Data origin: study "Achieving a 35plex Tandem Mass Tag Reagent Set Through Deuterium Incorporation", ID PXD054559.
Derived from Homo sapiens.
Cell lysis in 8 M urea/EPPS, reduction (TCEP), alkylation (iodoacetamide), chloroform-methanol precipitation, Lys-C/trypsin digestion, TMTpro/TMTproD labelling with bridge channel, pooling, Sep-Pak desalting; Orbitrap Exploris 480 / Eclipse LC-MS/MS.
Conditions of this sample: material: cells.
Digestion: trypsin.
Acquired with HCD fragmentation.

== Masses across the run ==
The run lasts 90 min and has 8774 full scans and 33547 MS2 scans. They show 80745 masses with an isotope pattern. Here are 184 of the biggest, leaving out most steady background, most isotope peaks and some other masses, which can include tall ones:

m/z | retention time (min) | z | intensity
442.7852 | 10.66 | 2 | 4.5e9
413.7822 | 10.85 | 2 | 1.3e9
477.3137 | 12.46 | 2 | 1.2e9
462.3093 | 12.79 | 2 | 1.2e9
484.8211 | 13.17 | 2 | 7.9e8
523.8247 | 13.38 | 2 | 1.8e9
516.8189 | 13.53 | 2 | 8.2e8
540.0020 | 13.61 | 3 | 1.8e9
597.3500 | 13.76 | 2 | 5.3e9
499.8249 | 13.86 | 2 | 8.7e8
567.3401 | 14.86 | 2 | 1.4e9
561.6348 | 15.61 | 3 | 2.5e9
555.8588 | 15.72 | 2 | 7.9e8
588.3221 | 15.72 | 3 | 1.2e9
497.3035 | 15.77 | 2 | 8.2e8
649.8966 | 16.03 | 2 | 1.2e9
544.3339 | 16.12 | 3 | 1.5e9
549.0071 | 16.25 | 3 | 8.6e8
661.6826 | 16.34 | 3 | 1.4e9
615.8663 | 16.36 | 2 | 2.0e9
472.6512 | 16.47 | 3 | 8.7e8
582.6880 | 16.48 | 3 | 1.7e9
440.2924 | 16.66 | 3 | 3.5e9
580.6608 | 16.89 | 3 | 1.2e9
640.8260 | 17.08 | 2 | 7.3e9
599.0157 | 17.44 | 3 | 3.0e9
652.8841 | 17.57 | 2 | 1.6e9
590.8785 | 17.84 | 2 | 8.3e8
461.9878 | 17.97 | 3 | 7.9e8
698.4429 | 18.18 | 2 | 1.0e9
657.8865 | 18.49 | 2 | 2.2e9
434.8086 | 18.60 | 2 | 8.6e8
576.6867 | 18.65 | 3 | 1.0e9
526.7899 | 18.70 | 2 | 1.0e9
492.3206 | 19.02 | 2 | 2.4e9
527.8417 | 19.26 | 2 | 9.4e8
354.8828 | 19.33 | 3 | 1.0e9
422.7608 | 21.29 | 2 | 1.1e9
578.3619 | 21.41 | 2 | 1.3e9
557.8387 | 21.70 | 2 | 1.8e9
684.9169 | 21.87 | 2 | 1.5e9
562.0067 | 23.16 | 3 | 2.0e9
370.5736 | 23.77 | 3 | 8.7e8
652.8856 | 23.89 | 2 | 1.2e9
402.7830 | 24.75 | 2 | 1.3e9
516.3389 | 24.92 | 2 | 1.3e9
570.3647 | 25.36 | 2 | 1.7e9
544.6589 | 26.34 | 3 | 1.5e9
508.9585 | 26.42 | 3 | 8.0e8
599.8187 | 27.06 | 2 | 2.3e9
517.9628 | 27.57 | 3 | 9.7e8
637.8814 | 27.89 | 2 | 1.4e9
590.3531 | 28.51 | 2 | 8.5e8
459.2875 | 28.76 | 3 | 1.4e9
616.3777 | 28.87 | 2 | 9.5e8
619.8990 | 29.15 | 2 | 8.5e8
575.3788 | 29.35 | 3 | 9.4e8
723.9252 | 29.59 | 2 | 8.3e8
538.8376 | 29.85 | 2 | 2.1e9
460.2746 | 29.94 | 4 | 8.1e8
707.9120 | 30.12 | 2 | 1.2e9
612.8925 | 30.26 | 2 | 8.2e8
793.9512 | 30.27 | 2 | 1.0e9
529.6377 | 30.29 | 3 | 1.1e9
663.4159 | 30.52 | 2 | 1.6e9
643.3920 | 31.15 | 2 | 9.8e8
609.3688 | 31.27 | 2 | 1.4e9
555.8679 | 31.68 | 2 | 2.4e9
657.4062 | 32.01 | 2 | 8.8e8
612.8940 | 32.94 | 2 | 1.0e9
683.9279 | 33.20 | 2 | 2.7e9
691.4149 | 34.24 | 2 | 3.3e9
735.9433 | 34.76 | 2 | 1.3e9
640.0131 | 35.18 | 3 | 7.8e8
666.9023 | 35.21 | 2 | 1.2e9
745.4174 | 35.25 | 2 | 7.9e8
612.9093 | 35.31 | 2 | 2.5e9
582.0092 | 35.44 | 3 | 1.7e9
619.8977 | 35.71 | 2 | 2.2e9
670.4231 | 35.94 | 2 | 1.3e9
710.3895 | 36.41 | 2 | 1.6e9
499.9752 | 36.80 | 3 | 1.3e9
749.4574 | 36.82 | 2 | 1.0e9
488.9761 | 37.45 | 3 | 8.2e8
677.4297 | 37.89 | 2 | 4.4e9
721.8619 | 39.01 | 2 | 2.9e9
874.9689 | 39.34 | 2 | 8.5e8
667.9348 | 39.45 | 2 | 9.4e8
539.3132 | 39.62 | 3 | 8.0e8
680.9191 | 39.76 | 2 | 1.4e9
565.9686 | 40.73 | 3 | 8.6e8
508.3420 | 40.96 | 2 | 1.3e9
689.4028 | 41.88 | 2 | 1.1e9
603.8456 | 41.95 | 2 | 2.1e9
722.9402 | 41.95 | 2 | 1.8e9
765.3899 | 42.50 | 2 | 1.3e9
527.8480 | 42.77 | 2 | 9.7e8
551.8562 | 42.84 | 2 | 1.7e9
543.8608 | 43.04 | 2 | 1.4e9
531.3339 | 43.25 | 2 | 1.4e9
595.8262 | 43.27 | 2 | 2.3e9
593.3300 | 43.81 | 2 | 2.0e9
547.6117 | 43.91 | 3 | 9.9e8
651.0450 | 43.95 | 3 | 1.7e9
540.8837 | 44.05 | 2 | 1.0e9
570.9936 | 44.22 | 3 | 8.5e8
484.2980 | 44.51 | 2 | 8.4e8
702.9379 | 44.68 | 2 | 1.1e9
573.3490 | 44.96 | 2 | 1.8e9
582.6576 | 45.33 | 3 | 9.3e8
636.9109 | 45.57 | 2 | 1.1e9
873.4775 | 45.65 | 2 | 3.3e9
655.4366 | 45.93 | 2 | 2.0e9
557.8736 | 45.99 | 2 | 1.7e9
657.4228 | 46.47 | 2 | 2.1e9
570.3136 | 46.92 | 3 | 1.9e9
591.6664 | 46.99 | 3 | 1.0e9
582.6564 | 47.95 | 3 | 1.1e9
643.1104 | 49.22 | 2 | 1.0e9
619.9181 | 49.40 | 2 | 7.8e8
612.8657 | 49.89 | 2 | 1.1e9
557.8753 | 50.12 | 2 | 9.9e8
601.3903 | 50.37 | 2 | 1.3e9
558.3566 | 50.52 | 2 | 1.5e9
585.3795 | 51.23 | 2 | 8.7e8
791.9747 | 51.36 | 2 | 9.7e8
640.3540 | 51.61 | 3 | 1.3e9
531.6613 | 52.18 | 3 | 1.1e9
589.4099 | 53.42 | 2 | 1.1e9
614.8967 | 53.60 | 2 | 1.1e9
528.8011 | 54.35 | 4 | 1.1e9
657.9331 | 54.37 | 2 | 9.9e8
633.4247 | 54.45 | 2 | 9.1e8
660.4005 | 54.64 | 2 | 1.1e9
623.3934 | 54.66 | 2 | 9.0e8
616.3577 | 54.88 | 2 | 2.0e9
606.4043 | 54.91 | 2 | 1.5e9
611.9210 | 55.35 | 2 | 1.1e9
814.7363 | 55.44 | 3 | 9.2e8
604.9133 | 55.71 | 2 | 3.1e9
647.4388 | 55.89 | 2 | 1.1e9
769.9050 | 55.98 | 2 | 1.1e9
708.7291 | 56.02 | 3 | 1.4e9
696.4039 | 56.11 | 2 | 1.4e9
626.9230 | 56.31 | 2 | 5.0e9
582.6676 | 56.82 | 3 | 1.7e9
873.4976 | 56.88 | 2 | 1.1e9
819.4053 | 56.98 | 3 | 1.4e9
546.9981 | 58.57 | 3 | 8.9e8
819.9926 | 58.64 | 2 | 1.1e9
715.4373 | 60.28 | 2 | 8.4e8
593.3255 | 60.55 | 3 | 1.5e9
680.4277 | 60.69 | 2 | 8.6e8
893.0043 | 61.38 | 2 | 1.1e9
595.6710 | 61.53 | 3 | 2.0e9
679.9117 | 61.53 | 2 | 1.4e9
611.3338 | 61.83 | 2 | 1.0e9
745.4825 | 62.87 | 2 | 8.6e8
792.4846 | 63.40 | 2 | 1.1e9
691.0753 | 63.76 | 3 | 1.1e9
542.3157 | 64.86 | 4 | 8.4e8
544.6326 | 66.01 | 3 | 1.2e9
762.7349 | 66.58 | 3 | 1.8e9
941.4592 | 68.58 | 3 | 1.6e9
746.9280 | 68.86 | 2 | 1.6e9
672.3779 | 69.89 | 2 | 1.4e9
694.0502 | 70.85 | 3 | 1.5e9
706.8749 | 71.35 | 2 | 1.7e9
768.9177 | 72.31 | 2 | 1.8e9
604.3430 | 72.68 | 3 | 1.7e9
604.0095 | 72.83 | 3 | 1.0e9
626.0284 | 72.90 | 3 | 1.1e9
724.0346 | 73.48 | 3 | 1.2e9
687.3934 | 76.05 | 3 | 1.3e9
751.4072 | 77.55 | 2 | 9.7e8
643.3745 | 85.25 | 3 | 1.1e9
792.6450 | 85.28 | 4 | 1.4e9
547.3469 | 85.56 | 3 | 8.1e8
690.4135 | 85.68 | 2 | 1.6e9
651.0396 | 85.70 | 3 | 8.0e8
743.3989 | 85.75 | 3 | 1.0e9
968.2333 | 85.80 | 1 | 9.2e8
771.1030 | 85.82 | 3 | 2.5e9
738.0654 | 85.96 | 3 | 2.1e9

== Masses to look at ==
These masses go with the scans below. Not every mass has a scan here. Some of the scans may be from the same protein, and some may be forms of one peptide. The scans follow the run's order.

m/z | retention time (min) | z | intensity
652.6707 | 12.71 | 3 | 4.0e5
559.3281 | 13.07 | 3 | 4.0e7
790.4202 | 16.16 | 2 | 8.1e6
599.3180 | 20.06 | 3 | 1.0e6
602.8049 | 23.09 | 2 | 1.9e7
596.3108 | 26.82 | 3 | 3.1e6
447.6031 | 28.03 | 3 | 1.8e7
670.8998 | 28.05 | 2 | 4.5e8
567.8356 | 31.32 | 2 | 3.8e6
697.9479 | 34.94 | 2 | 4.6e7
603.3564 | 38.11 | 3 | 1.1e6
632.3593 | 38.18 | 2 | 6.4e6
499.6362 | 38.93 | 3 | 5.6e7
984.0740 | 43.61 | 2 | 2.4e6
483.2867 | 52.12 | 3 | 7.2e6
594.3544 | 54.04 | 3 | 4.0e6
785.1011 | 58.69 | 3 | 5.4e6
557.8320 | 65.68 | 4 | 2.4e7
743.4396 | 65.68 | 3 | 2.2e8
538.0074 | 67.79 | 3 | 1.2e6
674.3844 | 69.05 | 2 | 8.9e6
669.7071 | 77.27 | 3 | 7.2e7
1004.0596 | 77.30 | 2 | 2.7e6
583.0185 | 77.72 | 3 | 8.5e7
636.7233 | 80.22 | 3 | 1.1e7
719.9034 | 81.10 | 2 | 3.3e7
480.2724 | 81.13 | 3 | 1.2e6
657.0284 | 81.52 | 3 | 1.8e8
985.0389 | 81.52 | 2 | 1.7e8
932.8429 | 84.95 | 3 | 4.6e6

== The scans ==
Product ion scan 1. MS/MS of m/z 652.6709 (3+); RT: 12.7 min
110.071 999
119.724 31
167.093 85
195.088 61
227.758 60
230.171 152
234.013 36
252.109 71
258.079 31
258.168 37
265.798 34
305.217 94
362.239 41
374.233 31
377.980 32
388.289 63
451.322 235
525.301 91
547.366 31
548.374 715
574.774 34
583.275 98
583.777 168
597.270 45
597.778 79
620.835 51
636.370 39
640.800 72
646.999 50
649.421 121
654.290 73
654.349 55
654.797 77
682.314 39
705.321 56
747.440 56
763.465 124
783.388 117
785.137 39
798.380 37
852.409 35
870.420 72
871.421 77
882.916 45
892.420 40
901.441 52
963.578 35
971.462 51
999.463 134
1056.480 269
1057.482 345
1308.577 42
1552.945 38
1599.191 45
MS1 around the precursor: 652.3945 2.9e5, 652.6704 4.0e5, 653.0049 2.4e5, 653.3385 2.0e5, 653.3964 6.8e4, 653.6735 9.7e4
Proposed peptide: [TMTpro]-GYEESEGHNTPK[TMTpro]
Estimated confidence: very strong, 99%
Alternative assignments: none in contention
Source protein: MORC family CW-type zinc finger protein 4 (MORC4, Q8TE76)
Fragment annotation: 110.07 imm(H) | 167.09 internal-GH-CO | 195.09 internal-GH | 252.11 internal-HN | 305.22 tag ion | 362.24 b1+ | 451.32 y1+ | 525.30 b2+ | 548.37 y2+ | 597.27 b8++ | 647.00 parent-NH3+++ | 649.42 y3+ | 654.29 b9++ | 654.35 b3+ | 654.80 b9++ isotope | 763.47 y4+ | 783.39 b4+ | 852.41 b5-H2O+ | 870.42 b5+ | 871.42 b5+ isotope | 971.46 a6+ | 999.46 b6+ | 1056.48 b7+ | 1057.48 b7+ isotope

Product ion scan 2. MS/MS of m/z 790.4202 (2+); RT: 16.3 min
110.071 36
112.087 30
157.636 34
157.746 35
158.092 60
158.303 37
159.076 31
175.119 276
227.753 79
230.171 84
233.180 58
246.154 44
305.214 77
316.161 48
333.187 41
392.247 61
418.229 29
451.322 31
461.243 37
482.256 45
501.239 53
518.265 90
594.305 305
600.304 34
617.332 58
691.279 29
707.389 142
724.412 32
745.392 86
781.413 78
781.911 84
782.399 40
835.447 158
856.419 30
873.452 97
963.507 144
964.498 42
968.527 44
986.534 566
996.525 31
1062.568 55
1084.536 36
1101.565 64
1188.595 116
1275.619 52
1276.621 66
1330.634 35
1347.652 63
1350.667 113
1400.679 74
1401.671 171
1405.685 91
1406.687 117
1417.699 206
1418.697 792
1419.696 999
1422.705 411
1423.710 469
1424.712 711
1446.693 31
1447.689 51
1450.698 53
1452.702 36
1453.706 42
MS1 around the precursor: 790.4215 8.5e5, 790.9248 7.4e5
Proposed peptide: [TMTpro]-SSDLQQVGGASAR
Estimated confidence: very strong, 99%
Alternative assignments: none in contention
Source protein: Eukaryotic translation initiation factor 3 subunit F (EIF3F, O00303)
Fragment annotation: 112.09 imm(R-NH3) | 158.09 y1-NH3+ | 175.12 y1+ | 246.15 y2+ | 305.21 tag ion | 316.16 y3-NH3+ | 333.19 y3+ | 392.25 b1+ | 461.24 y5+ | 501.24 y6-NH3+ | 518.27 y6+ | 594.31 b3+ | 600.30 y7-NH3+ | 617.33 y7+ | 707.39 b4+ | 745.39 y8+ | 781.41 parent-H2O++ | 781.91 parent-NH3++ | 835.45 b5+ | 856.42 y9-NH3+ | 873.45 y9+ | 963.51 b6+ | 968.53 y10-H2O+ | 986.53 y10+ | 1062.57 b7+ | 1084.54 y11-NH3+ | 1101.57 y11+ | 1188.60 y12+

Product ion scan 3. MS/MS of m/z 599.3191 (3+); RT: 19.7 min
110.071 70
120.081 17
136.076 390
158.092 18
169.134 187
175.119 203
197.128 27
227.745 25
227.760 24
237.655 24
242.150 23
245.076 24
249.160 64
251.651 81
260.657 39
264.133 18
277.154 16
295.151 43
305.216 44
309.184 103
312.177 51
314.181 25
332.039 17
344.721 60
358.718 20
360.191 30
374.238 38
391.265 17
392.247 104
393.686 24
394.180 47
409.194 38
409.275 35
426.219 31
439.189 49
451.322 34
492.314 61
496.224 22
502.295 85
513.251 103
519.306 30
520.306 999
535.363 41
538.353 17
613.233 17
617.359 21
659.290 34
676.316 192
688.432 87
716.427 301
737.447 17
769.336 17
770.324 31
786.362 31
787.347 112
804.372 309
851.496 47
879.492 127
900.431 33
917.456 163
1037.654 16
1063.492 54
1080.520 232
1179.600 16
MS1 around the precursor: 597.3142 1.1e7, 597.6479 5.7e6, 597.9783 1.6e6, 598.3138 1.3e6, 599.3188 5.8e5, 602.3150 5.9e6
Proposed peptide: [TMTpro]-SQPVYIQYSNHR
Estimated confidence: very strong, 99%
Alternative assignments: none in contention
Source protein: Polypyrimidine tract-binding protein 3 (PTBP3, O95758)
Fragment annotation: 110.07 imm(H) | 136.08 imm(Y) | 158.09 y1-NH3+ | 169.13 internal-PV-CO | 175.12 y1+ | 197.13 internal-PV | 242.15 internal-IQ | 249.16 internal-YI-CO | 277.15 internal-YI | 295.15 y2-NH3+ | 305.22 tag ion | 312.18 y2+ | 360.19 internal-PVY | 392.25 b1+ | 393.69 y6-H2O++ | 394.18 y6-NH3++ | 409.19 y3-NH3+ | 426.22 y3+ | 492.31 a2+ | 496.22 y4-NH3+ | 502.30 b2-H2O+ | 513.25 y4+ | 520.31 b2+ | 617.36 b3+ | 659.29 y5-NH3+ | 676.32 y5+ | 688.43 a4+ | 716.43 b4+ | 786.36 y6-H2O+ | 787.35 y6-NH3+ | 804.37 y6+ | 851.50 a5+ | 879.49 b5+ | 900.43 y7-NH3+ | 917.46 y7+ | 1063.49 y8-NH3+ | 1080.52 y8+ | 1179.60 y9+

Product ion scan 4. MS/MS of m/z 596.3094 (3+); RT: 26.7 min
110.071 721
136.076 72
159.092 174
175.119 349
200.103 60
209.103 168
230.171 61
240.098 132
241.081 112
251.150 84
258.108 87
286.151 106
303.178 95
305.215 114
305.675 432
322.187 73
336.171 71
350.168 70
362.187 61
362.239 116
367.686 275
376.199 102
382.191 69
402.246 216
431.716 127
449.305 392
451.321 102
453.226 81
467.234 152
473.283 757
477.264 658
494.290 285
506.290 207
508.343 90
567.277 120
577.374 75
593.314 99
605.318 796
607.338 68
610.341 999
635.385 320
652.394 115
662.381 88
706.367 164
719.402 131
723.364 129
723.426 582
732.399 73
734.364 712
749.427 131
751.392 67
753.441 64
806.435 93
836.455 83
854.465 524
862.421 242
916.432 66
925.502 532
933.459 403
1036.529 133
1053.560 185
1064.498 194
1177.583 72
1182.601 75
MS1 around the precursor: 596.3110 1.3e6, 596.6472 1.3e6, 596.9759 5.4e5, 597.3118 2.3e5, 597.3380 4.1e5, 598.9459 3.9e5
Proposed peptide: [TMTpro]-GDQEQAMLHAVQR
Estimated confidence: very strong, 99%
Alternative assignments: none in contention
Source protein: Ras GTPase-activating-like protein IQGAP3 (IQGAP3, Q86VI3)
Fragment annotation: 110.07 imm(H) | 175.12 y1+ | 200.10 internal-QA | 209.10 internal-HA | 240.10 internal-QE-H2O | 251.15 internal-LH | 258.11 internal-QE | 286.15 y2-NH3+ | 303.18 y2+ | 305.22 tag ion | 305.68 y5++ | 322.19 internal-LHA | 362.24 b1+ | 382.19 internal-MLH | 402.25 y3+ | 453.23 internal-AMLH | 473.28 y4+ | 477.26 b2+ | 593.31 y5-NH3+ | 605.32 b3+ | 610.34 y5+ | 706.37 a4+ | 723.43 y6+ | 734.36 b4+ | 854.47 y7+ | 862.42 b5+ | 916.43 b6-NH3+ | 925.50 y8+ | 933.46 b6+ | 1036.53 y9-NH3+ | 1053.56 y9+ | 1064.50 b7+ | 1177.58 b8+ | 1182.60 y10+

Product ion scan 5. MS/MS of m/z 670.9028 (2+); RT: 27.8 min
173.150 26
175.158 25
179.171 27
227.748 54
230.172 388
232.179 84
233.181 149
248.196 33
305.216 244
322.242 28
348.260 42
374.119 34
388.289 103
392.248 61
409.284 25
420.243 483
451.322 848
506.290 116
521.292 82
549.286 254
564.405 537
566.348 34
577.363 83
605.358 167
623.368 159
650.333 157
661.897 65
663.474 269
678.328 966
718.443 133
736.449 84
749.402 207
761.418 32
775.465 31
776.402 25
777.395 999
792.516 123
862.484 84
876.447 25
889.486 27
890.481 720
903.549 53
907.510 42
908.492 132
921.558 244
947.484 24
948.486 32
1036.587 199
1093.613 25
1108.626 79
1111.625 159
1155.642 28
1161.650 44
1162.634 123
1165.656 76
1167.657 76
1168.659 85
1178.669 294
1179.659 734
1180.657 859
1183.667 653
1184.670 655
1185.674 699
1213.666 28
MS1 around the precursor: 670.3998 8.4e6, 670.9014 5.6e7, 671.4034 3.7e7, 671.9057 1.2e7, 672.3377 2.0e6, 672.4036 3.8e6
Proposed peptide: [TMTpro]-SNVLGDK[TMTpro]
Estimated confidence: very strong, 99%
Alternative assignments: none in contention
Source protein: Myeloid leukemia factor 1 (MLF1, P58340)
Fragment annotation: 305.22 tag ion | 392.25 b1+ | 451.32 y1+ | 506.29 b2+ | 566.35 y2+ | 577.36 a3+ | 605.36 b3+ | 623.37 y3+ | 661.90 parent-H2O++ | 718.44 b4+ | 736.45 y4+ | 775.47 b5+

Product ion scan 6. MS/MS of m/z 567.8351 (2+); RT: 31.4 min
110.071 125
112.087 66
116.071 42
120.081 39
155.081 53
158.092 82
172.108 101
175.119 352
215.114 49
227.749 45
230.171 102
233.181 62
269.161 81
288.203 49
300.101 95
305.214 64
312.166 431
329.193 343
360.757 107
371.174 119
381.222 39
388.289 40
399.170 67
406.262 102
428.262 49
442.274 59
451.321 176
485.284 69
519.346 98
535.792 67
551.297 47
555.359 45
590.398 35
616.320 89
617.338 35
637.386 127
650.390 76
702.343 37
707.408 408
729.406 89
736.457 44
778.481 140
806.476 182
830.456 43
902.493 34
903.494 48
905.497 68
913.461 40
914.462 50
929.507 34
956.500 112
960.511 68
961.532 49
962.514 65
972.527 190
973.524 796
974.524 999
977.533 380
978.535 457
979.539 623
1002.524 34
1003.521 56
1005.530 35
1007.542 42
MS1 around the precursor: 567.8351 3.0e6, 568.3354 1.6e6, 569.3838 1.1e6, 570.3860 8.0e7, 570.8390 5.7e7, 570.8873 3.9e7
Proposed peptide: [TMTpro]-TLMGVPGR
Estimated confidence: very strong, 99%
Alternative assignments: none in contention
Source protein: Eukaryotic translation initiation factor 3 subunit F (EIF3F, O00303)
Fragment annotation: 112.09 imm(R-NH3) | 158.09 y1-NH3+ | 175.12 y1+ | 215.11 y2-NH3+ | 305.21 tag ion | 312.17 y3-NH3+ | 329.19 y3+ | 406.26 b1+ | 428.26 y4+ | 485.28 y5+ | 519.35 b2+ | 616.32 y6+ | 650.39 b3+ | 707.41 b4+ | 729.41 y7+ | 778.48 a5+ | 806.48 b5+

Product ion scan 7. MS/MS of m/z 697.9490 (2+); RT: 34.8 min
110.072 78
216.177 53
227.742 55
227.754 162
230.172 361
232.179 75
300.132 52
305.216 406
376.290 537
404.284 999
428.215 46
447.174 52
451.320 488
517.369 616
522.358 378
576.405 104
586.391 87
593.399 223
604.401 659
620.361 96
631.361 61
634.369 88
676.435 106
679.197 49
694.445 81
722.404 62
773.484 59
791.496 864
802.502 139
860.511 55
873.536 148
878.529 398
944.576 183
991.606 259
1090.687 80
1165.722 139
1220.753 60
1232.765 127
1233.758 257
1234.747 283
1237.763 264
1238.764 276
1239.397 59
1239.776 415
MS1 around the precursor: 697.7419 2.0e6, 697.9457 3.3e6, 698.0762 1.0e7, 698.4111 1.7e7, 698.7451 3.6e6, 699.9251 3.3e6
Proposed peptide: [TMTpro]-VLSPTAAK[TMTpro]
Estimated confidence: very strong, 99%
Alternative assignments: none in contention
Source protein: Serine/threonine-protein phosphatase 1 regulatory subunit 10 (PPP1R10, Q96QC0)
Fragment annotation: 305.22 tag ion | 376.29 a1+ | 404.28 b1+ | 451.32 y1+ | 517.37 b2+ | 522.36 y2+ | 576.41 a3+ | 586.39 b3-H2O+ | 593.40 y3+ | 604.40 b3+ | 676.44 y4-H2O+ | 694.45 y4+ | 773.48 y5-H2O+ | 791.50 y5+ | 802.50 b5+ | 860.51 y6-H2O+ | 873.54 b6+ | 878.53 y6+ | 944.58 b7+ | 991.61 y7+

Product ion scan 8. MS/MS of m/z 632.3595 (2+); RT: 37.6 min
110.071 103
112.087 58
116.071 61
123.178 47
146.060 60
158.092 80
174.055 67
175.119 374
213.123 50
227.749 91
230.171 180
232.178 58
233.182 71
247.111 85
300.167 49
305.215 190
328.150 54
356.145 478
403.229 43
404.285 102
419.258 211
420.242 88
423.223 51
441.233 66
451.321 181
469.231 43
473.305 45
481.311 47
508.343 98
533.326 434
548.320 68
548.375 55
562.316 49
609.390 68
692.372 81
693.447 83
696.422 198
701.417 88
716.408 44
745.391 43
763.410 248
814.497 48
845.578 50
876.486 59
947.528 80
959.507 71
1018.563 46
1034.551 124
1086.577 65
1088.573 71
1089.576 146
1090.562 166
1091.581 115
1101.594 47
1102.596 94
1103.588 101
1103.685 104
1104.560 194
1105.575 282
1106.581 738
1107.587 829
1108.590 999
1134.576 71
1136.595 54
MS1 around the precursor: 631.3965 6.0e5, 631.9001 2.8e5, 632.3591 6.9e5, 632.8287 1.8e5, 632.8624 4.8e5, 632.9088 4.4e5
Proposed peptide: [TMTpro]-GWGSALAAAR
Estimated confidence: strong, 90%
Alternative assignments: none in contention
Source protein: Ceramide synthase 1 (CERS1, P27544)
Fragment annotation: 112.09 imm(R-NH3) | 158.09 y1-NH3+ | 175.12 y1+ | 300.17 y3-NH3+ | 305.22 tag ion | 548.32 b2+ | 692.37 b4+ | 716.41 y8+ | 745.39 b5-H2O+ | 763.41 b5+ | 876.49 b6+ | 947.53 b7+ | 1018.56 b8+

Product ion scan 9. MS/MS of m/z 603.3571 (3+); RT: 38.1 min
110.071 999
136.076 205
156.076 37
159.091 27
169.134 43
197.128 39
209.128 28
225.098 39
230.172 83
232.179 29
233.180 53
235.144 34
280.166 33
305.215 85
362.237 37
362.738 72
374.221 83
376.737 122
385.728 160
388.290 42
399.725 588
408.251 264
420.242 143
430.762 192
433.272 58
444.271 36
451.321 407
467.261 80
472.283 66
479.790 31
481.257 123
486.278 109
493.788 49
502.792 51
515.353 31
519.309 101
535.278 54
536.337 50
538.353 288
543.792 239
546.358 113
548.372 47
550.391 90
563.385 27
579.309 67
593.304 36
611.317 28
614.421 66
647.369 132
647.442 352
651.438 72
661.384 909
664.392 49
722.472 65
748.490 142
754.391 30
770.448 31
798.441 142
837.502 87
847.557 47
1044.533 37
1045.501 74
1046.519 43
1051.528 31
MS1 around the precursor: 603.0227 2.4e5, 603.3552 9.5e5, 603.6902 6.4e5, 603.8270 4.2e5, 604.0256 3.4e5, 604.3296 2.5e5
Proposed peptide: [TMTpro]-GAIDHYVTPVK[TMTpro]
Estimated confidence: very strong, 99%
Alternative assignments: none in contention
Source protein: Large ribosomal subunit protein uL16m (MRPL16, Q9NX20)
Fragment annotation: 110.07 imm(H) | 136.08 imm(Y) | 169.13 internal-PV-CO | 197.13 internal-PV | 305.22 tag ion | 362.24 b1+ | 399.73 b5++ | 433.27 b2+ | 451.32 y1+ | 481.26 b6++ | 546.36 b3+ | 550.39 y2+ | 647.44 y3+ | 661.38 b4+ | 748.49 y4+ | 770.45 a5+ | 798.44 b5+ | 847.56 y5+

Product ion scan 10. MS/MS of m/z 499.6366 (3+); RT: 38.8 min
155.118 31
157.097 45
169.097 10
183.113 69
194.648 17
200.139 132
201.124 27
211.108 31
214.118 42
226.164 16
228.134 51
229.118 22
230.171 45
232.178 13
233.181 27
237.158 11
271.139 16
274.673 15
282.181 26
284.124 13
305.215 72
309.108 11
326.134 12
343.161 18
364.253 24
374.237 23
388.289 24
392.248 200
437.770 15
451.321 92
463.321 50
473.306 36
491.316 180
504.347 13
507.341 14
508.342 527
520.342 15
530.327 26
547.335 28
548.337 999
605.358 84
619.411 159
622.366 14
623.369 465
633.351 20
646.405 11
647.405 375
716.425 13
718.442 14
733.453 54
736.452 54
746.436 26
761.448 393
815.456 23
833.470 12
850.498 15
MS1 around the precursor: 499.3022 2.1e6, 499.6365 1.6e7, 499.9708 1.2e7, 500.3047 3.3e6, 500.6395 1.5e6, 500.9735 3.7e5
Proposed peptide: [TMTpro]-RSNVLGDK[TMTpro]
Estimated confidence: very weak, 35%
Alternative assignments: [TMTpro]-RSNVLDGK[TMTpro] [very weak, 5%]
Two adjacent residues could be the other way round.
Source protein: Myeloid leukemia factor 1 (MLF1, P58340), if the peptide is right
Fragment annotation (top candidate): 214.12 internal-NV | 226.16 y1++ | 274.67 b2++ | 437.77 b5++ | 451.32 y1+ | 520.34 a2+ | 530.33 b2-H2O+ | 548.34 b2+ | 605.36 y3-H2O+ | 623.37 y3+ | 718.44 y4-H2O+ | 736.45 y4+ | 761.45 b4+

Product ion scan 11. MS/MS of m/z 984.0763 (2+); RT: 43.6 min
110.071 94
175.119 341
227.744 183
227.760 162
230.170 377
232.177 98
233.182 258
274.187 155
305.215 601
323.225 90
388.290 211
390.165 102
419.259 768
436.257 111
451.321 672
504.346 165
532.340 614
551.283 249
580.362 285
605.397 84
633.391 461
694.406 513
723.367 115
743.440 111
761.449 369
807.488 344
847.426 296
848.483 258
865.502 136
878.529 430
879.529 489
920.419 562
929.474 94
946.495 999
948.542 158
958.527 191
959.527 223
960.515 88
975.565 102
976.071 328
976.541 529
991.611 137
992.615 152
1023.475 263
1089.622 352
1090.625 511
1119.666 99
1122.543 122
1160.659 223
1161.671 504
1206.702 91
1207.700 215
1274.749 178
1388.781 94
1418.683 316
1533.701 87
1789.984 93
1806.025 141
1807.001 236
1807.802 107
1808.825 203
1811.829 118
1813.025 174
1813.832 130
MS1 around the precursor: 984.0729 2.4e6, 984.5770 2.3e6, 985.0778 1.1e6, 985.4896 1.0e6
Proposed peptide: [TMTpro]-NLTQSQIALNEK[TMTpro]
Estimated confidence: very strong, 99%
Alternative assignments: none in contention
Source protein: Eukaryotic translation initiation factor 3 subunit F (EIF3F, O00303)
Fragment annotation: 305.22 tag ion | 419.26 b1+ | 451.32 y1+ | 504.35 a2+ | 532.34 b2+ | 580.36 y2+ | 605.40 a3+ | 633.39 b3+ | 694.41 y3+ | 743.44 b4-H2O+ | 761.45 b4+ | 807.49 y4+ | 848.48 b5+ | 878.53 y5+ | 948.54 a6+ | 958.53 b6-H2O+ | 959.53 b6-H2O+ isotope | 975.57 parent-NH3++ | 976.54 b6+ | 991.61 y6+ | 992.62 y6+ isotope | 1089.62 b7+ | 1119.67 y7+ | 1160.66 b8+ | 1206.70 y8+

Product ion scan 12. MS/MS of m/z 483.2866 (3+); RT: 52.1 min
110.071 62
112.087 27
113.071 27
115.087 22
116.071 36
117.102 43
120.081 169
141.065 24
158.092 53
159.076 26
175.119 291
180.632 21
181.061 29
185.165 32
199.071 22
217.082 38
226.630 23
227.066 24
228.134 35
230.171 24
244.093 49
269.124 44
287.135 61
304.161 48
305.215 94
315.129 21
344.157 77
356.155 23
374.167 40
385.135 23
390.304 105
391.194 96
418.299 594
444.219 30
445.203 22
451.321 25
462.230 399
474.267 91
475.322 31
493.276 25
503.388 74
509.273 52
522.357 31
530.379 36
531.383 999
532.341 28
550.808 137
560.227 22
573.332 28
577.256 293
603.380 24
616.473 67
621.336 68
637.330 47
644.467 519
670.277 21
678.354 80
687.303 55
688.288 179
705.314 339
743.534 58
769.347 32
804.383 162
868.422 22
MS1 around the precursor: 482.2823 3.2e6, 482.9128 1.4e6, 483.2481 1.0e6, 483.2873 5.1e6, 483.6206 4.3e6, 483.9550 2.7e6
Proposed peptide: [TMTpro]-LLIVQDASER
Estimated confidence: very strong, 99%
Alternative assignments: none in contention
Source protein: STARD3 N-terminal-like protein (STARD3NL, O95772)
Fragment annotation: 112.09 imm(R-NH3) | 141.07 internal-AS-H2O | 158.09 y1-NH3+ | 159.08 internal-AS | 175.12 y1+ | 199.07 internal-SE-H2O | 217.08 internal-SE | 228.13 internal-VQ | 244.09 internal-QD | 287.14 y2-NH3+ | 304.16 y2+ | 305.22 tag ion | 315.13 internal-QDA | 344.16 y6-H2O++ | 374.17 y3-NH3+ | 390.30 a1+ | 391.19 y3+ | 418.30 b1+ | 444.22 y4-H2O+ | 445.20 y4-NH3+ | 462.23 y4+ | 503.39 a2+ | 531.38 b2+ | 560.23 y5-NH3+ | 577.26 y5+ | 616.47 a3+ | 644.47 b3+ | 687.30 y6-H2O+ | 688.29 y6-NH3+ | 705.31 y6+ | 743.53 b4+ | 804.38 y7+

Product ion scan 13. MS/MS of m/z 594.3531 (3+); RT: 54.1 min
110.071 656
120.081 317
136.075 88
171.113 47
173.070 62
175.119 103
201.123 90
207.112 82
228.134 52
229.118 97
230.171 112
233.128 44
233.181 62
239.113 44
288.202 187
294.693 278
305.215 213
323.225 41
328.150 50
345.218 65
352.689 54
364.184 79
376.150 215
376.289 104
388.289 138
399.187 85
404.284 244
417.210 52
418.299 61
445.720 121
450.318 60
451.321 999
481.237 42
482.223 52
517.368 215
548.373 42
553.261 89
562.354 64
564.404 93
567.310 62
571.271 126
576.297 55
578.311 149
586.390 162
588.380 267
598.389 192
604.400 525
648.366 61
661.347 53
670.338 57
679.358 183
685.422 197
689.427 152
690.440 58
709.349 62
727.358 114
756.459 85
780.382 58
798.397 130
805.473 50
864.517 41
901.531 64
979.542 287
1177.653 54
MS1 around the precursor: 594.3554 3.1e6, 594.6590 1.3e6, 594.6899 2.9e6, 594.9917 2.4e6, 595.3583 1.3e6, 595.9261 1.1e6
Proposed peptide: [TMTpro]-VLSPYDLTHK[TMTpro]
Estimated confidence: very strong, 99%
Alternative assignments: none in contention
Source protein: Large ribosomal subunit protein uL16m (MRPL16, Q9NX20)
Fragment annotation: 110.07 imm(H) | 136.08 imm(Y) | 201.12 internal-LS | 229.12 internal-DL | 239.11 internal-TH | 294.69 y2++ | 305.22 tag ion | 345.22 y3++ | 376.15 internal-PYD | 376.29 a1+ | 404.28 b1+ | 451.32 y1+ | 517.37 b2+ | 586.39 b3-H2O+ | 588.38 y2+ | 604.40 b3+ | 689.43 y3+ | 864.52 b5+ | 979.54 b6+ | 1177.65 y7+

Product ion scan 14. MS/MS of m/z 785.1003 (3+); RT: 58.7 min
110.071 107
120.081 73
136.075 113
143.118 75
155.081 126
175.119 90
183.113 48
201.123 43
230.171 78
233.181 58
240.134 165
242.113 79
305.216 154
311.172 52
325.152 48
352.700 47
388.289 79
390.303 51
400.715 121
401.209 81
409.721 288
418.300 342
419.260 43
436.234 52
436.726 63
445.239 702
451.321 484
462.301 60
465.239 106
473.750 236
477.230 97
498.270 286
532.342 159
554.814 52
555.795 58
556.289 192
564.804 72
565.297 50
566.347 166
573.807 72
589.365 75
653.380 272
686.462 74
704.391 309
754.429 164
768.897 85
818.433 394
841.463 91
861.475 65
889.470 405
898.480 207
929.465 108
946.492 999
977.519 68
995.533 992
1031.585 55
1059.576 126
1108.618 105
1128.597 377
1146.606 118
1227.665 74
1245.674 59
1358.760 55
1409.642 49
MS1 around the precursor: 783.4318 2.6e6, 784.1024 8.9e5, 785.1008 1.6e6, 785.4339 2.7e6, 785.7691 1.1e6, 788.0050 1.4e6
Proposed peptide: [TMTpro]-LNGDNAGISVLPGSTSDK[TMTpro]
Estimated confidence: very strong, 99%
Alternative assignments: none in contention
Source protein: WD repeat and FYVE domain-containing protein 3 (WDFY3, Q8IZQ1)
Fragment annotation: 155.08 internal-PG | 183.11 internal-IS-H2O | 201.12 internal-IS | 242.11 internal-PGS | 305.22 tag ion | 390.30 a1+ | 418.30 b1+ | 451.32 y1+ | 498.27 y7++ | 532.34 b2+ | 554.81 y8++ | 566.35 y2+ | 589.37 b3+ | 653.38 y3+ | 704.39 b4+ | 754.43 y4+ | 818.43 b5+ | 841.46 y5+ | 861.48 a6+ | 889.47 b6+ | 898.48 y6+ | 929.47 b7-NH3+ | 946.49 b7+ | 977.52 y7-H2O+ | 995.53 y7+ | 1031.59 a8+ | 1059.58 b8+ | 1108.62 y8+ | 1128.60 b9-H2O+ | 1146.61 b9+ | 1227.67 b10-H2O+ | 1245.67 b10+ | 1358.76 b11+

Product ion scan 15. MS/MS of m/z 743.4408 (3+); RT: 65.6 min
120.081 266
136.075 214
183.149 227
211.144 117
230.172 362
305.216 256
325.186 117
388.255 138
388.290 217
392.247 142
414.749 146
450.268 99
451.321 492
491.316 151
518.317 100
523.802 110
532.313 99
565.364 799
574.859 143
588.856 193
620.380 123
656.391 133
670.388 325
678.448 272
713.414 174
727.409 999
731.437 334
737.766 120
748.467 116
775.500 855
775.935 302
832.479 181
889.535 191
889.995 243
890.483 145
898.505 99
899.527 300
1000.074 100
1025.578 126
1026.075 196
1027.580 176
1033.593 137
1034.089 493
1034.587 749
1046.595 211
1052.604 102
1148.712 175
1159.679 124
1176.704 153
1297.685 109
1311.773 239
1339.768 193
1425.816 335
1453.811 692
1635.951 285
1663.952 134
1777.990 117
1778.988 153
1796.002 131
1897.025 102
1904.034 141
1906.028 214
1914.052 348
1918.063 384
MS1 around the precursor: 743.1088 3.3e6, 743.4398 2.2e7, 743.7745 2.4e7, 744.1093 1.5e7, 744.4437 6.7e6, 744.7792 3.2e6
Proposed peptide: [TMTpro]-SVTRPAFLYNPLNK[TMTpro]
Estimated confidence: very strong, 99%
Alternative assignments: none in contention
Source protein: UPF0690 protein C1orf52 (C1orf52, Q8N6N3)
Fragment annotation: 120.08 imm(F) | 136.08 imm(Y) | 183.15 internal-PL-CO | 211.14 internal-PL | 305.22 tag ion | 325.19 internal-NPL | 388.26 y4++ | 392.25 b1+ | 414.75 b5-NH3++ | 450.27 b6-NH3++ | 451.32 y1+ | 491.32 b2+ | 523.80 b7-NH3++ | 532.31 b7++ | 565.36 y2+ | 588.86 b8++ | 670.39 b9++ | 678.45 y3+ | 727.41 b10++ | 731.44 b4-NH3+ | 737.77 parent-NH3+++ | 748.47 b4+ | 775.50 y4+ | 775.94 b11++ | 832.48 b12++ | 889.54 y5+ | 899.53 b6-NH3+ | 1046.60 b7-NH3+ | 1052.60 y6+ | 1148.71 a8+ | 1159.68 b8-NH3+ | 1176.70 b8+ | 1311.77 a9+ | 1339.77 b9+ | 1425.82 a10+ | 1453.81 b10+ | 1635.95 a12+ | 1663.95 b12+ | 1777.99 b13+ | 1778.99 b13+ isotope

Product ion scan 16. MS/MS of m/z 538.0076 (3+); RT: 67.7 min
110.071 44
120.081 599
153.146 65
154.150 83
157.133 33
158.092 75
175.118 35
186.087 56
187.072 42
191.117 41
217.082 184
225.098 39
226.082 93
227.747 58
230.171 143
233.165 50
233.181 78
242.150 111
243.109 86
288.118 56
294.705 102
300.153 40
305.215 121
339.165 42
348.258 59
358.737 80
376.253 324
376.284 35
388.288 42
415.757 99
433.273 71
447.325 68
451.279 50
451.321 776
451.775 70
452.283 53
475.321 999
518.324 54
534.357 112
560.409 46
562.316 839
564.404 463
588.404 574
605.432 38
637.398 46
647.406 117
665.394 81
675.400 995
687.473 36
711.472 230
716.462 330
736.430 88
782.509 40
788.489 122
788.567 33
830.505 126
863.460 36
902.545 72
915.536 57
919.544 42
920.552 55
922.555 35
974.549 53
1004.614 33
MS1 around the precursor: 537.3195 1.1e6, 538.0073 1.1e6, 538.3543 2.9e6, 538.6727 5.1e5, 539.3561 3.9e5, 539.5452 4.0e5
Proposed peptide: [TMTpro]-AVLQNAFLK[TMTpro]
Estimated confidence: very strong, 99%
Alternative assignments: none in contention
Source protein: WD repeat and FYVE domain-containing protein 3 (WDFY3, Q8IZQ1)
Fragment annotation: 120.08 imm(F) | 158.09 internal-NA-CO | 186.09 internal-NA | 242.15 internal-LQ | 243.11 internal-QN | 305.22 tag ion | 348.26 a1+ | 376.25 b1+ | 447.33 a2+ | 451.32 y1+ | 475.32 b2+ | 560.41 a3+ | 564.40 y2+ | 588.40 b3+ | 711.47 y3+ | 716.46 b4+ | 782.51 y4+ | 830.51 b5+

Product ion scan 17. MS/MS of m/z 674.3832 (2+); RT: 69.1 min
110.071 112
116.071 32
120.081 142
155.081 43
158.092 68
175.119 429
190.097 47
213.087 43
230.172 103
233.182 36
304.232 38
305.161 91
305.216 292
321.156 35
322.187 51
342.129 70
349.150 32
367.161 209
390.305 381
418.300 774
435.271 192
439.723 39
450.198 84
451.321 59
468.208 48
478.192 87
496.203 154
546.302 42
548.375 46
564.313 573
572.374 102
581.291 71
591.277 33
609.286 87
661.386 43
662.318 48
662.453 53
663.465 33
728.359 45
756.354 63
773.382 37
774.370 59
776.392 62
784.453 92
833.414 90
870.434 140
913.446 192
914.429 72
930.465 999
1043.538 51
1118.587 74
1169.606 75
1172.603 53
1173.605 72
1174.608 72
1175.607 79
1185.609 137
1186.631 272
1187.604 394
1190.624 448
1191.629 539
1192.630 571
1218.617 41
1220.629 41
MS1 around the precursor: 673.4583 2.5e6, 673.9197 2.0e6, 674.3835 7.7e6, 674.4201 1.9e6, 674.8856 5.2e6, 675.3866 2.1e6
Proposed peptide: [TMTpro]-LPGPDELFR
Estimated confidence: very strong, 99%
Alternative assignments: none in contention
Source protein: UPF0690 protein C1orf52 (C1orf52, Q8N6N3)
Fragment annotation: 120.08 imm(F) | 155.08 internal-PG | 158.09 y1-NH3+ | 175.12 y1+ | 213.09 internal-PD | 305.16 y2-NH3+ | 305.22 tag ion | 322.19 y2+ | 342.13 internal-PDE | 367.16 internal-PGPD | 390.31 a1+ | 418.30 b1+ | 435.27 y3+ | 496.20 internal-PGPDE | 546.30 y4-H2O+ | 564.31 y4+ | 572.37 b3+ | 609.29 internal-PGPDEL | 662.32 y5-NH3+ | 776.39 y6+ | 784.45 b5+ | 833.41 y7+ | 913.45 y8-NH3+ | 930.47 y8+

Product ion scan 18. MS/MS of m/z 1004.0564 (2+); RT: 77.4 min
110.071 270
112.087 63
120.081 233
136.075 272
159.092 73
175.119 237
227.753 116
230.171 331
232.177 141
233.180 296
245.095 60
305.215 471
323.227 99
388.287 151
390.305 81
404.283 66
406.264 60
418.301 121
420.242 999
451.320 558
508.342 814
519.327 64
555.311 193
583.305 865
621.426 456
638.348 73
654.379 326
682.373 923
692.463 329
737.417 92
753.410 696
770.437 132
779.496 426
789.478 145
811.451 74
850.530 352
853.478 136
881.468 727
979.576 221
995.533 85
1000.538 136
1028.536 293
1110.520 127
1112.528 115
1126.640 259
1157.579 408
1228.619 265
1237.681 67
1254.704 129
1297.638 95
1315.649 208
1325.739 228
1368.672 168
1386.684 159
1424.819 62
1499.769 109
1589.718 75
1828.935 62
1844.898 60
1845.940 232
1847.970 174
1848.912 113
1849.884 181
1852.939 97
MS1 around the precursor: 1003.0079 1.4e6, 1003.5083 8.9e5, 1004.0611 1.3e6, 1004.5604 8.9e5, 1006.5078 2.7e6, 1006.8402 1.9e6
Proposed peptide: [TMTpro]-DYVAQFEASALGK[TMTpro]
Estimated confidence: very strong, 99%
Alternative assignments: none in contention
Source protein: Apolipoprotein A-I (APOA1, P15497, Bos taurus), a common contaminant
Fragment annotation: 120.08 imm(F) | 136.08 imm(Y) | 305.22 tag ion | 420.24 b1+ | 451.32 y1+ | 508.34 y2+ | 555.31 a2+ | 583.31 b2+ | 621.43 y3+ | 654.38 a3+ | 682.37 b3+ | 692.46 y4+ | 753.41 b4+ | 779.50 y5+ | 850.53 y6+ | 853.48 a5+ | 881.47 b5+ | 979.58 y7+ | 1000.54 a6+ | 1028.54 b6+ | 1126.64 y8+ | 1157.58 b7+ | 1228.62 b8+ | 1237.68 y9-NH3+ | 1254.70 y9+ | 1297.64 b9-H2O+ | 1315.65 b9+ | 1325.74 y10+ | 1368.67 b10-H2O+ | 1386.68 b10+ | 1424.82 y11+ | 1499.77 b11+

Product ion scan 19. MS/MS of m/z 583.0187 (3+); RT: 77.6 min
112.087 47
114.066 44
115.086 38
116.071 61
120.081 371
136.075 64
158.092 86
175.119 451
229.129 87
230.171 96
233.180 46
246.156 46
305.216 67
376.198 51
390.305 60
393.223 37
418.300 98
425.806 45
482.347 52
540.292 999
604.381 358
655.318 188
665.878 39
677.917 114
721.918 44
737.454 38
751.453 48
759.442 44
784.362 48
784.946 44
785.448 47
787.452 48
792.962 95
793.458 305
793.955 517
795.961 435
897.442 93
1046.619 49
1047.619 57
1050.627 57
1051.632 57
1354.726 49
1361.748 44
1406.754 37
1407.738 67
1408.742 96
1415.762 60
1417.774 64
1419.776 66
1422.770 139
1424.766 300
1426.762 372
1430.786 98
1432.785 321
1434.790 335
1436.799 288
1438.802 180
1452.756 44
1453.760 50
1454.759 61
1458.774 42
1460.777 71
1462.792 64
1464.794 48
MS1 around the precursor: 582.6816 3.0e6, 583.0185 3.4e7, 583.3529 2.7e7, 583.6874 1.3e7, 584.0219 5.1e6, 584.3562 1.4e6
Proposed peptide: [TMTpro]-LK[TMTpro]LEDFFAR
Estimated confidence: very strong, 99%
Alternative assignments: none in contention
Source protein: Glucose-6-phosphate 1-dehydrogenase (G6PD, P11413)
Fragment annotation: 112.09 imm(R-NH3) | 120.08 imm(F) | 158.09 y1-NH3+ | 175.12 y1+ | 229.13 y2-NH3+ | 246.16 y2+ | 305.22 tag ion | 376.20 y3-NH3+ | 390.31 a1+ | 393.22 y3+ | 418.30 b1+ | 425.81 b2++ | 482.35 b3++ | 540.29 y4+ | 604.38 b5++ | 655.32 y5+ | 677.92 b6++ | 751.45 b7++ | 784.36 y6+ | 897.44 y7+

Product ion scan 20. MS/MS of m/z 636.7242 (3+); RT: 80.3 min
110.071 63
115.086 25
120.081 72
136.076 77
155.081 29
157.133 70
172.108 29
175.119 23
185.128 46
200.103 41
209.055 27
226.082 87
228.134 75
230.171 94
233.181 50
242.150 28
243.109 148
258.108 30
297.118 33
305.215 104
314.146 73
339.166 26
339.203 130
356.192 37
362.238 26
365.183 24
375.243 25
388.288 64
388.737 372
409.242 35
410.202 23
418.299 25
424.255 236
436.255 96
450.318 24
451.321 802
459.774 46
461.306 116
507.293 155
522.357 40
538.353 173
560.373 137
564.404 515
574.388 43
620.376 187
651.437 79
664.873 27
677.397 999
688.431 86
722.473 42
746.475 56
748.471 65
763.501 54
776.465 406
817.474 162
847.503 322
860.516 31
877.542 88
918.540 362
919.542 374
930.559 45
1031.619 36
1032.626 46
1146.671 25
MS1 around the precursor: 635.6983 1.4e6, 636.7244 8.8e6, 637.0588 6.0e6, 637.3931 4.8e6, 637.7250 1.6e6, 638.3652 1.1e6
Proposed peptide: [TMTpro]-MALGVAAINQAIK[TMTpro]
Estimated confidence: very strong, 99%
Alternative assignments: none in contention
Source protein: Ras GTPase-activating-like protein IQGAP3 (IQGAP3, Q86VI3)
Fragment annotation: 157.13 internal-AL-CO | 172.11 internal-QA-CO | 185.13 internal-AL | 200.10 internal-QA | 228.13 internal-IN | 242.15 internal-ALG | 243.11 internal-NQ | 305.22 tag ion | 314.15 internal-NQA | 356.19 internal-INQ | 436.26 b1+ | 451.32 y1+ | 507.29 b2+ | 564.40 y2+ | 620.38 b3+ | 677.40 b4+ | 746.48 y4-NH3+ | 748.47 a5+ | 763.50 y4+ | 776.47 b5+ | 847.50 b6+ | 860.52 y5-NH3+ | 877.54 y5+ | 918.54 b7+ | 919.54 b7+ isotope | 1031.62 b8+ | 1032.63 b8+ isotope

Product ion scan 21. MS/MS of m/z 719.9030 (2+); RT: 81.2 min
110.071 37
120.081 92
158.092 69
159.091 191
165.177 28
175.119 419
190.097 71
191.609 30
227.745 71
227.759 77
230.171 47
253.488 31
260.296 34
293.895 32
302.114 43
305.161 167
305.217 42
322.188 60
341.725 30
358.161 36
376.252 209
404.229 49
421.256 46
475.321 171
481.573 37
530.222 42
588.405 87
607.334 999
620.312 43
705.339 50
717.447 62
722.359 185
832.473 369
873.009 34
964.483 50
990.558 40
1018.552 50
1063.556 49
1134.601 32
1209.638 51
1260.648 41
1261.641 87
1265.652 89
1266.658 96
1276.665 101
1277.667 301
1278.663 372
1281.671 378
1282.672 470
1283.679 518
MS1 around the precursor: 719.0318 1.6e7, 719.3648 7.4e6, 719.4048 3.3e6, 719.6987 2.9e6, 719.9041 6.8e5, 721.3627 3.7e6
Proposed peptide: [TMTpro]-AVIEDWVFR
Estimated confidence: very strong, 99%
Alternative assignments: none in contention
Source protein: MTOR-associated protein MEAK7 (MEAK7, Q6P9B6)
Fragment annotation: 120.08 imm(F) | 158.09 y1-NH3+ | 159.09 imm(W) | 175.12 y1+ | 302.11 internal-DW | 305.16 y2-NH3+ | 305.22 tag ion | 322.19 y2+ | 358.16 internal-IED | 376.25 b1+ | 404.23 y3-NH3+ | 421.26 y3+ | 475.32 b2+ | 530.22 internal-EDWV | 588.41 b3+ | 607.33 y4+ | 705.34 y5-NH3+ | 717.45 b4+ | 722.36 y5+ | 832.47 b5+ | 964.48 y7+ | 990.56 a6+ | 1018.55 b6+ | 1063.56 y8+

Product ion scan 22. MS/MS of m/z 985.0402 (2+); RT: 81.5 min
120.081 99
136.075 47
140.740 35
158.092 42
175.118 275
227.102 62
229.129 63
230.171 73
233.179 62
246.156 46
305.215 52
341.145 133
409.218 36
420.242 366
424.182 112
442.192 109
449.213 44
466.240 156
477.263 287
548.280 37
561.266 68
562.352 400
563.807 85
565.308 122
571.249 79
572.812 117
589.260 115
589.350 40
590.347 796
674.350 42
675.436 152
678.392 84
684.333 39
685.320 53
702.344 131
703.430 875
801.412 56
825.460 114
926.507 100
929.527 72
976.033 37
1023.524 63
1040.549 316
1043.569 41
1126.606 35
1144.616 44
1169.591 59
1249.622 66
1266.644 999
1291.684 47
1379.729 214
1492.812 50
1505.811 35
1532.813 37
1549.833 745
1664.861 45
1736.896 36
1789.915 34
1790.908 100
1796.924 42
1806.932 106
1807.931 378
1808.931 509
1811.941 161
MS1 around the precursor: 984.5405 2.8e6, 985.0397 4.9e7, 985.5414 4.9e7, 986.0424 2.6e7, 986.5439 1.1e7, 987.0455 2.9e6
Proposed peptide: [TMTpro]-DGLLPENTFIVGYAR
Estimated confidence: very strong, 99%
Alternative assignments: none in contention
Source protein: Glucose-6-phosphate 1-dehydrogenase (G6PD, P11413)
Fragment annotation: 120.08 imm(F) | 136.08 imm(Y) | 158.09 y1-NH3+ | 175.12 y1+ | 227.10 internal-PE | 229.13 y2-NH3+ | 246.16 y2+ | 305.22 tag ion | 341.15 internal-PEN | 409.22 y3+ | 420.24 b1+ | 442.19 internal-PENT | 449.21 y4-NH3+ | 466.24 y4+ | 477.26 b2+ | 548.28 y5-NH3+ | 562.35 a3+ | 565.31 y5+ | 589.26 internal-PENTF | 590.35 b3+ | 675.44 a4+ | 678.39 y6+ | 702.34 internal-PENTFI | 703.43 b4+ | 825.46 y7+ | 926.51 y8+ | 929.53 b6+ | 976.03 parent-H2O++ | 1023.52 y9-NH3+ | 1040.55 y9+ | 1043.57 b7+ | 1126.61 b8-H2O+ | 1144.62 b8+ | 1169.59 y10+ | 1249.62 y11-NH3+ | 1266.64 y11+ | 1291.68 b9+ | 1379.73 y12+ | 1492.81 y13+ | 1532.81 y14-NH3+ | 1549.83 y14+

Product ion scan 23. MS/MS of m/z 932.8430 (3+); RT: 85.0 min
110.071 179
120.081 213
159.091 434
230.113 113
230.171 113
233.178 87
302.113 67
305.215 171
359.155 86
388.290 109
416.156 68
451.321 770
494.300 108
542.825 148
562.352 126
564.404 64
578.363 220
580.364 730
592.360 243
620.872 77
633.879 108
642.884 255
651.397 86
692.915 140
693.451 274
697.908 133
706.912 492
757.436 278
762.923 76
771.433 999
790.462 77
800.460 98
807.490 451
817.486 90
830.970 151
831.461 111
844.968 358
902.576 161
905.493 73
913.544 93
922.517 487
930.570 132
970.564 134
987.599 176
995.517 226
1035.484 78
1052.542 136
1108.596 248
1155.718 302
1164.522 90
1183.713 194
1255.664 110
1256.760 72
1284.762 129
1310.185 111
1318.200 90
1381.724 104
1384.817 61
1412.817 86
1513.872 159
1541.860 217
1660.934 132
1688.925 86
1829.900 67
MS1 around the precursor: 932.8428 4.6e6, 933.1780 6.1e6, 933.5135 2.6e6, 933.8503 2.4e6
Proposed peptide: [TMTpro]-VREQLGPVTQEFWDNLEK[TMTpro]
Estimated confidence: very strong, 99%
Alternative assignments: none in contention
Source protein: Apolipoprotein A-I (APOA1, P15497, Bos taurus), a common contaminant
Fragment annotation: 120.08 imm(F) | 159.09 imm(W) | 230.11 internal-TQ | 302.11 internal-WD | 305.22 tag ion | 359.16 internal-TQE | 416.16 internal-WDN | 451.32 y1+ | 494.30 b6++ | 542.83 b7++ | 562.35 y2-H2O+ | 580.36 y2+ | 592.36 b8++ | 633.88 b9-H2O++ | 642.88 b9++ | 693.45 y3+ | 697.91 b10-H2O++ | 706.91 b10++ | 762.92 b11-NH3++ | 771.43 b11++ | 790.46 y4-NH3+ | 800.46 b4-NH3+ | 807.49 y4+ | 817.49 b4+ | 844.97 b12++ | 902.58 a5+ | 905.49 y5-NH3+ | 913.54 b5-NH3+ | 922.52 y5+ | 930.57 b5+ | 970.56 b6-NH3+ | 987.60 b6+ | 995.52 b14++ | 1052.54 b15++ | 1108.60 y6+ | 1155.72 a8+ | 1183.71 b8+ | 1255.66 y7+ | 1256.76 a9+ | 1284.76 b9+ | 1384.82 a10+ | 1412.82 b10+ | 1513.87 a11+ | 1541.86 b11+ | 1660.93 a12+ | 1688.93 b12+

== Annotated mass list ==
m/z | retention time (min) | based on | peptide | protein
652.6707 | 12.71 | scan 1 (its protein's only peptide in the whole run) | [TMTpro]-GYEESEGHNTPK[TMTpro] | MORC4 (rests on one peptide)
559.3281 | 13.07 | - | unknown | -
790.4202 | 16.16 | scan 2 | [TMTpro]-SSDLQQVGGASAR | EIF3F
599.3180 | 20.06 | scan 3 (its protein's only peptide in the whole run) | [TMTpro]-SQPVYIQYSNHR | PTBP3 (rests on one peptide)
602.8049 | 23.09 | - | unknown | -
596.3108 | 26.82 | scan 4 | [TMTpro]-GDQEQAMLHAVQR | IQGAP3
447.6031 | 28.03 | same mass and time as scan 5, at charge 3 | [TMTpro]-SNVLGDK[TMTpro] | MLF1
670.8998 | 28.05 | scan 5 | [TMTpro]-SNVLGDK[TMTpro] | MLF1
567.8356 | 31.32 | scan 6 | [TMTpro]-TLMGVPGR | EIF3F
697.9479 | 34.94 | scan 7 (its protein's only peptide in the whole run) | [TMTpro]-VLSPTAAK[TMTpro] | PPP1R10 (rests on one peptide)
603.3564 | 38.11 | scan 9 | [TMTpro]-GAIDHYVTPVK[TMTpro] | MRPL16
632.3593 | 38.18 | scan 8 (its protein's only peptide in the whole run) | [TMTpro]-GWGSALAAAR | CERS1 (rests on one peptide)
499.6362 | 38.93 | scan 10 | [TMTpro]-RSNVLGDK[TMTpro] (only a guess) | MLF1, if the peptide is right
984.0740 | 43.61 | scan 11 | [TMTpro]-NLTQSQIALNEK[TMTpro] | EIF3F
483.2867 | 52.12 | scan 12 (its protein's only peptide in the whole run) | [TMTpro]-LLIVQDASER | STARD3NL (rests on one peptide)
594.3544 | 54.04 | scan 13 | [TMTpro]-VLSPYDLTHK[TMTpro] | MRPL16
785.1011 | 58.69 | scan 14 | [TMTpro]-LNGDNAGISVLPGSTSDK[TMTpro] | WDFY3
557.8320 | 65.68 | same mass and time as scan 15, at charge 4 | [TMTpro]-SVTRPAFLYNPLNK[TMTpro] | C1orf52
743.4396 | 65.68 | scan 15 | [TMTpro]-SVTRPAFLYNPLNK[TMTpro] | C1orf52
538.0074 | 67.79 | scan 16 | [TMTpro]-AVLQNAFLK[TMTpro] | WDFY3
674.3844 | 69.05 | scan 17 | [TMTpro]-LPGPDELFR | C1orf52
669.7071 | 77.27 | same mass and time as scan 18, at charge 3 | [TMTpro]-DYVAQFEASALGK[TMTpro] | APOA1 of Bos taurus, a contaminant
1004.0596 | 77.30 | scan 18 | [TMTpro]-DYVAQFEASALGK[TMTpro] | APOA1 of Bos taurus, a contaminant
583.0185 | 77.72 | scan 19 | [TMTpro]-LK[TMTpro]LEDFFAR | G6PD
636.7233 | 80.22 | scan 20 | [TMTpro]-MALGVAAINQAIK[TMTpro] | IQGAP3
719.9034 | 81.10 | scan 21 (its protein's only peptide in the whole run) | [TMTpro]-AVIEDWVFR | MEAK7 (rests on one peptide)
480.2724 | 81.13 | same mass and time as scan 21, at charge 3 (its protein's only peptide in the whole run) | [TMTpro]-AVIEDWVFR | MEAK7 (rests on one peptide)
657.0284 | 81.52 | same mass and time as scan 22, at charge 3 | [TMTpro]-DGLLPENTFIVGYAR | G6PD
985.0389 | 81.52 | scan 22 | [TMTpro]-DGLLPENTFIVGYAR | G6PD
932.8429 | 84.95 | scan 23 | [TMTpro]-VREQLGPVTQEFWDNLEK[TMTpro] | APOA1 of Bos taurus, a contaminant

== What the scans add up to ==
- Scans 2, 6 and 11: 3 peptides of Eukaryotic translation initiation factor 3 subunit F (EIF3F, O00303). These scans cover residues 219-226, 266-278 and 342-353 of its 357 residues.
- Scans 4 and 20: 2 peptides of Ras GTPase-activating-like protein IQGAP3 (IQGAP3, Q86VI3). These scans cover residues 371-383 and 609-621 of its 1631 residues.
- Scans 9 and 13: 2 peptides of Large ribosomal subunit protein uL16m (MRPL16, Q9NX20). These scans cover residues 145-155 and 229-238 of its 251 residues.
- Scans 14 and 16: 2 peptides of WD repeat and FYVE domain-containing protein 3 (WDFY3, Q8IZQ1). These scans cover residues 385-393 and 2982-2999 of its 3526 residues.
- Scans 15 and 17: 2 peptides of UPF0690 protein C1orf52 (C1orf52, Q8N6N3). These scans cover residues 56-78 of its 182 residues.
- Scans 18 and 23: 2 peptides of Apolipoprotein A-I (APOA1, P15497, Bos taurus), a common contaminant. These scans cover residues 51-63 and 83-100 of its 265 residues.
- Scans 19 and 22: 2 peptides of Glucose-6-phosphate 1-dehydrogenase (G6PD, P11413). These scans cover residues 58-72 and 96-104 of its 515 residues.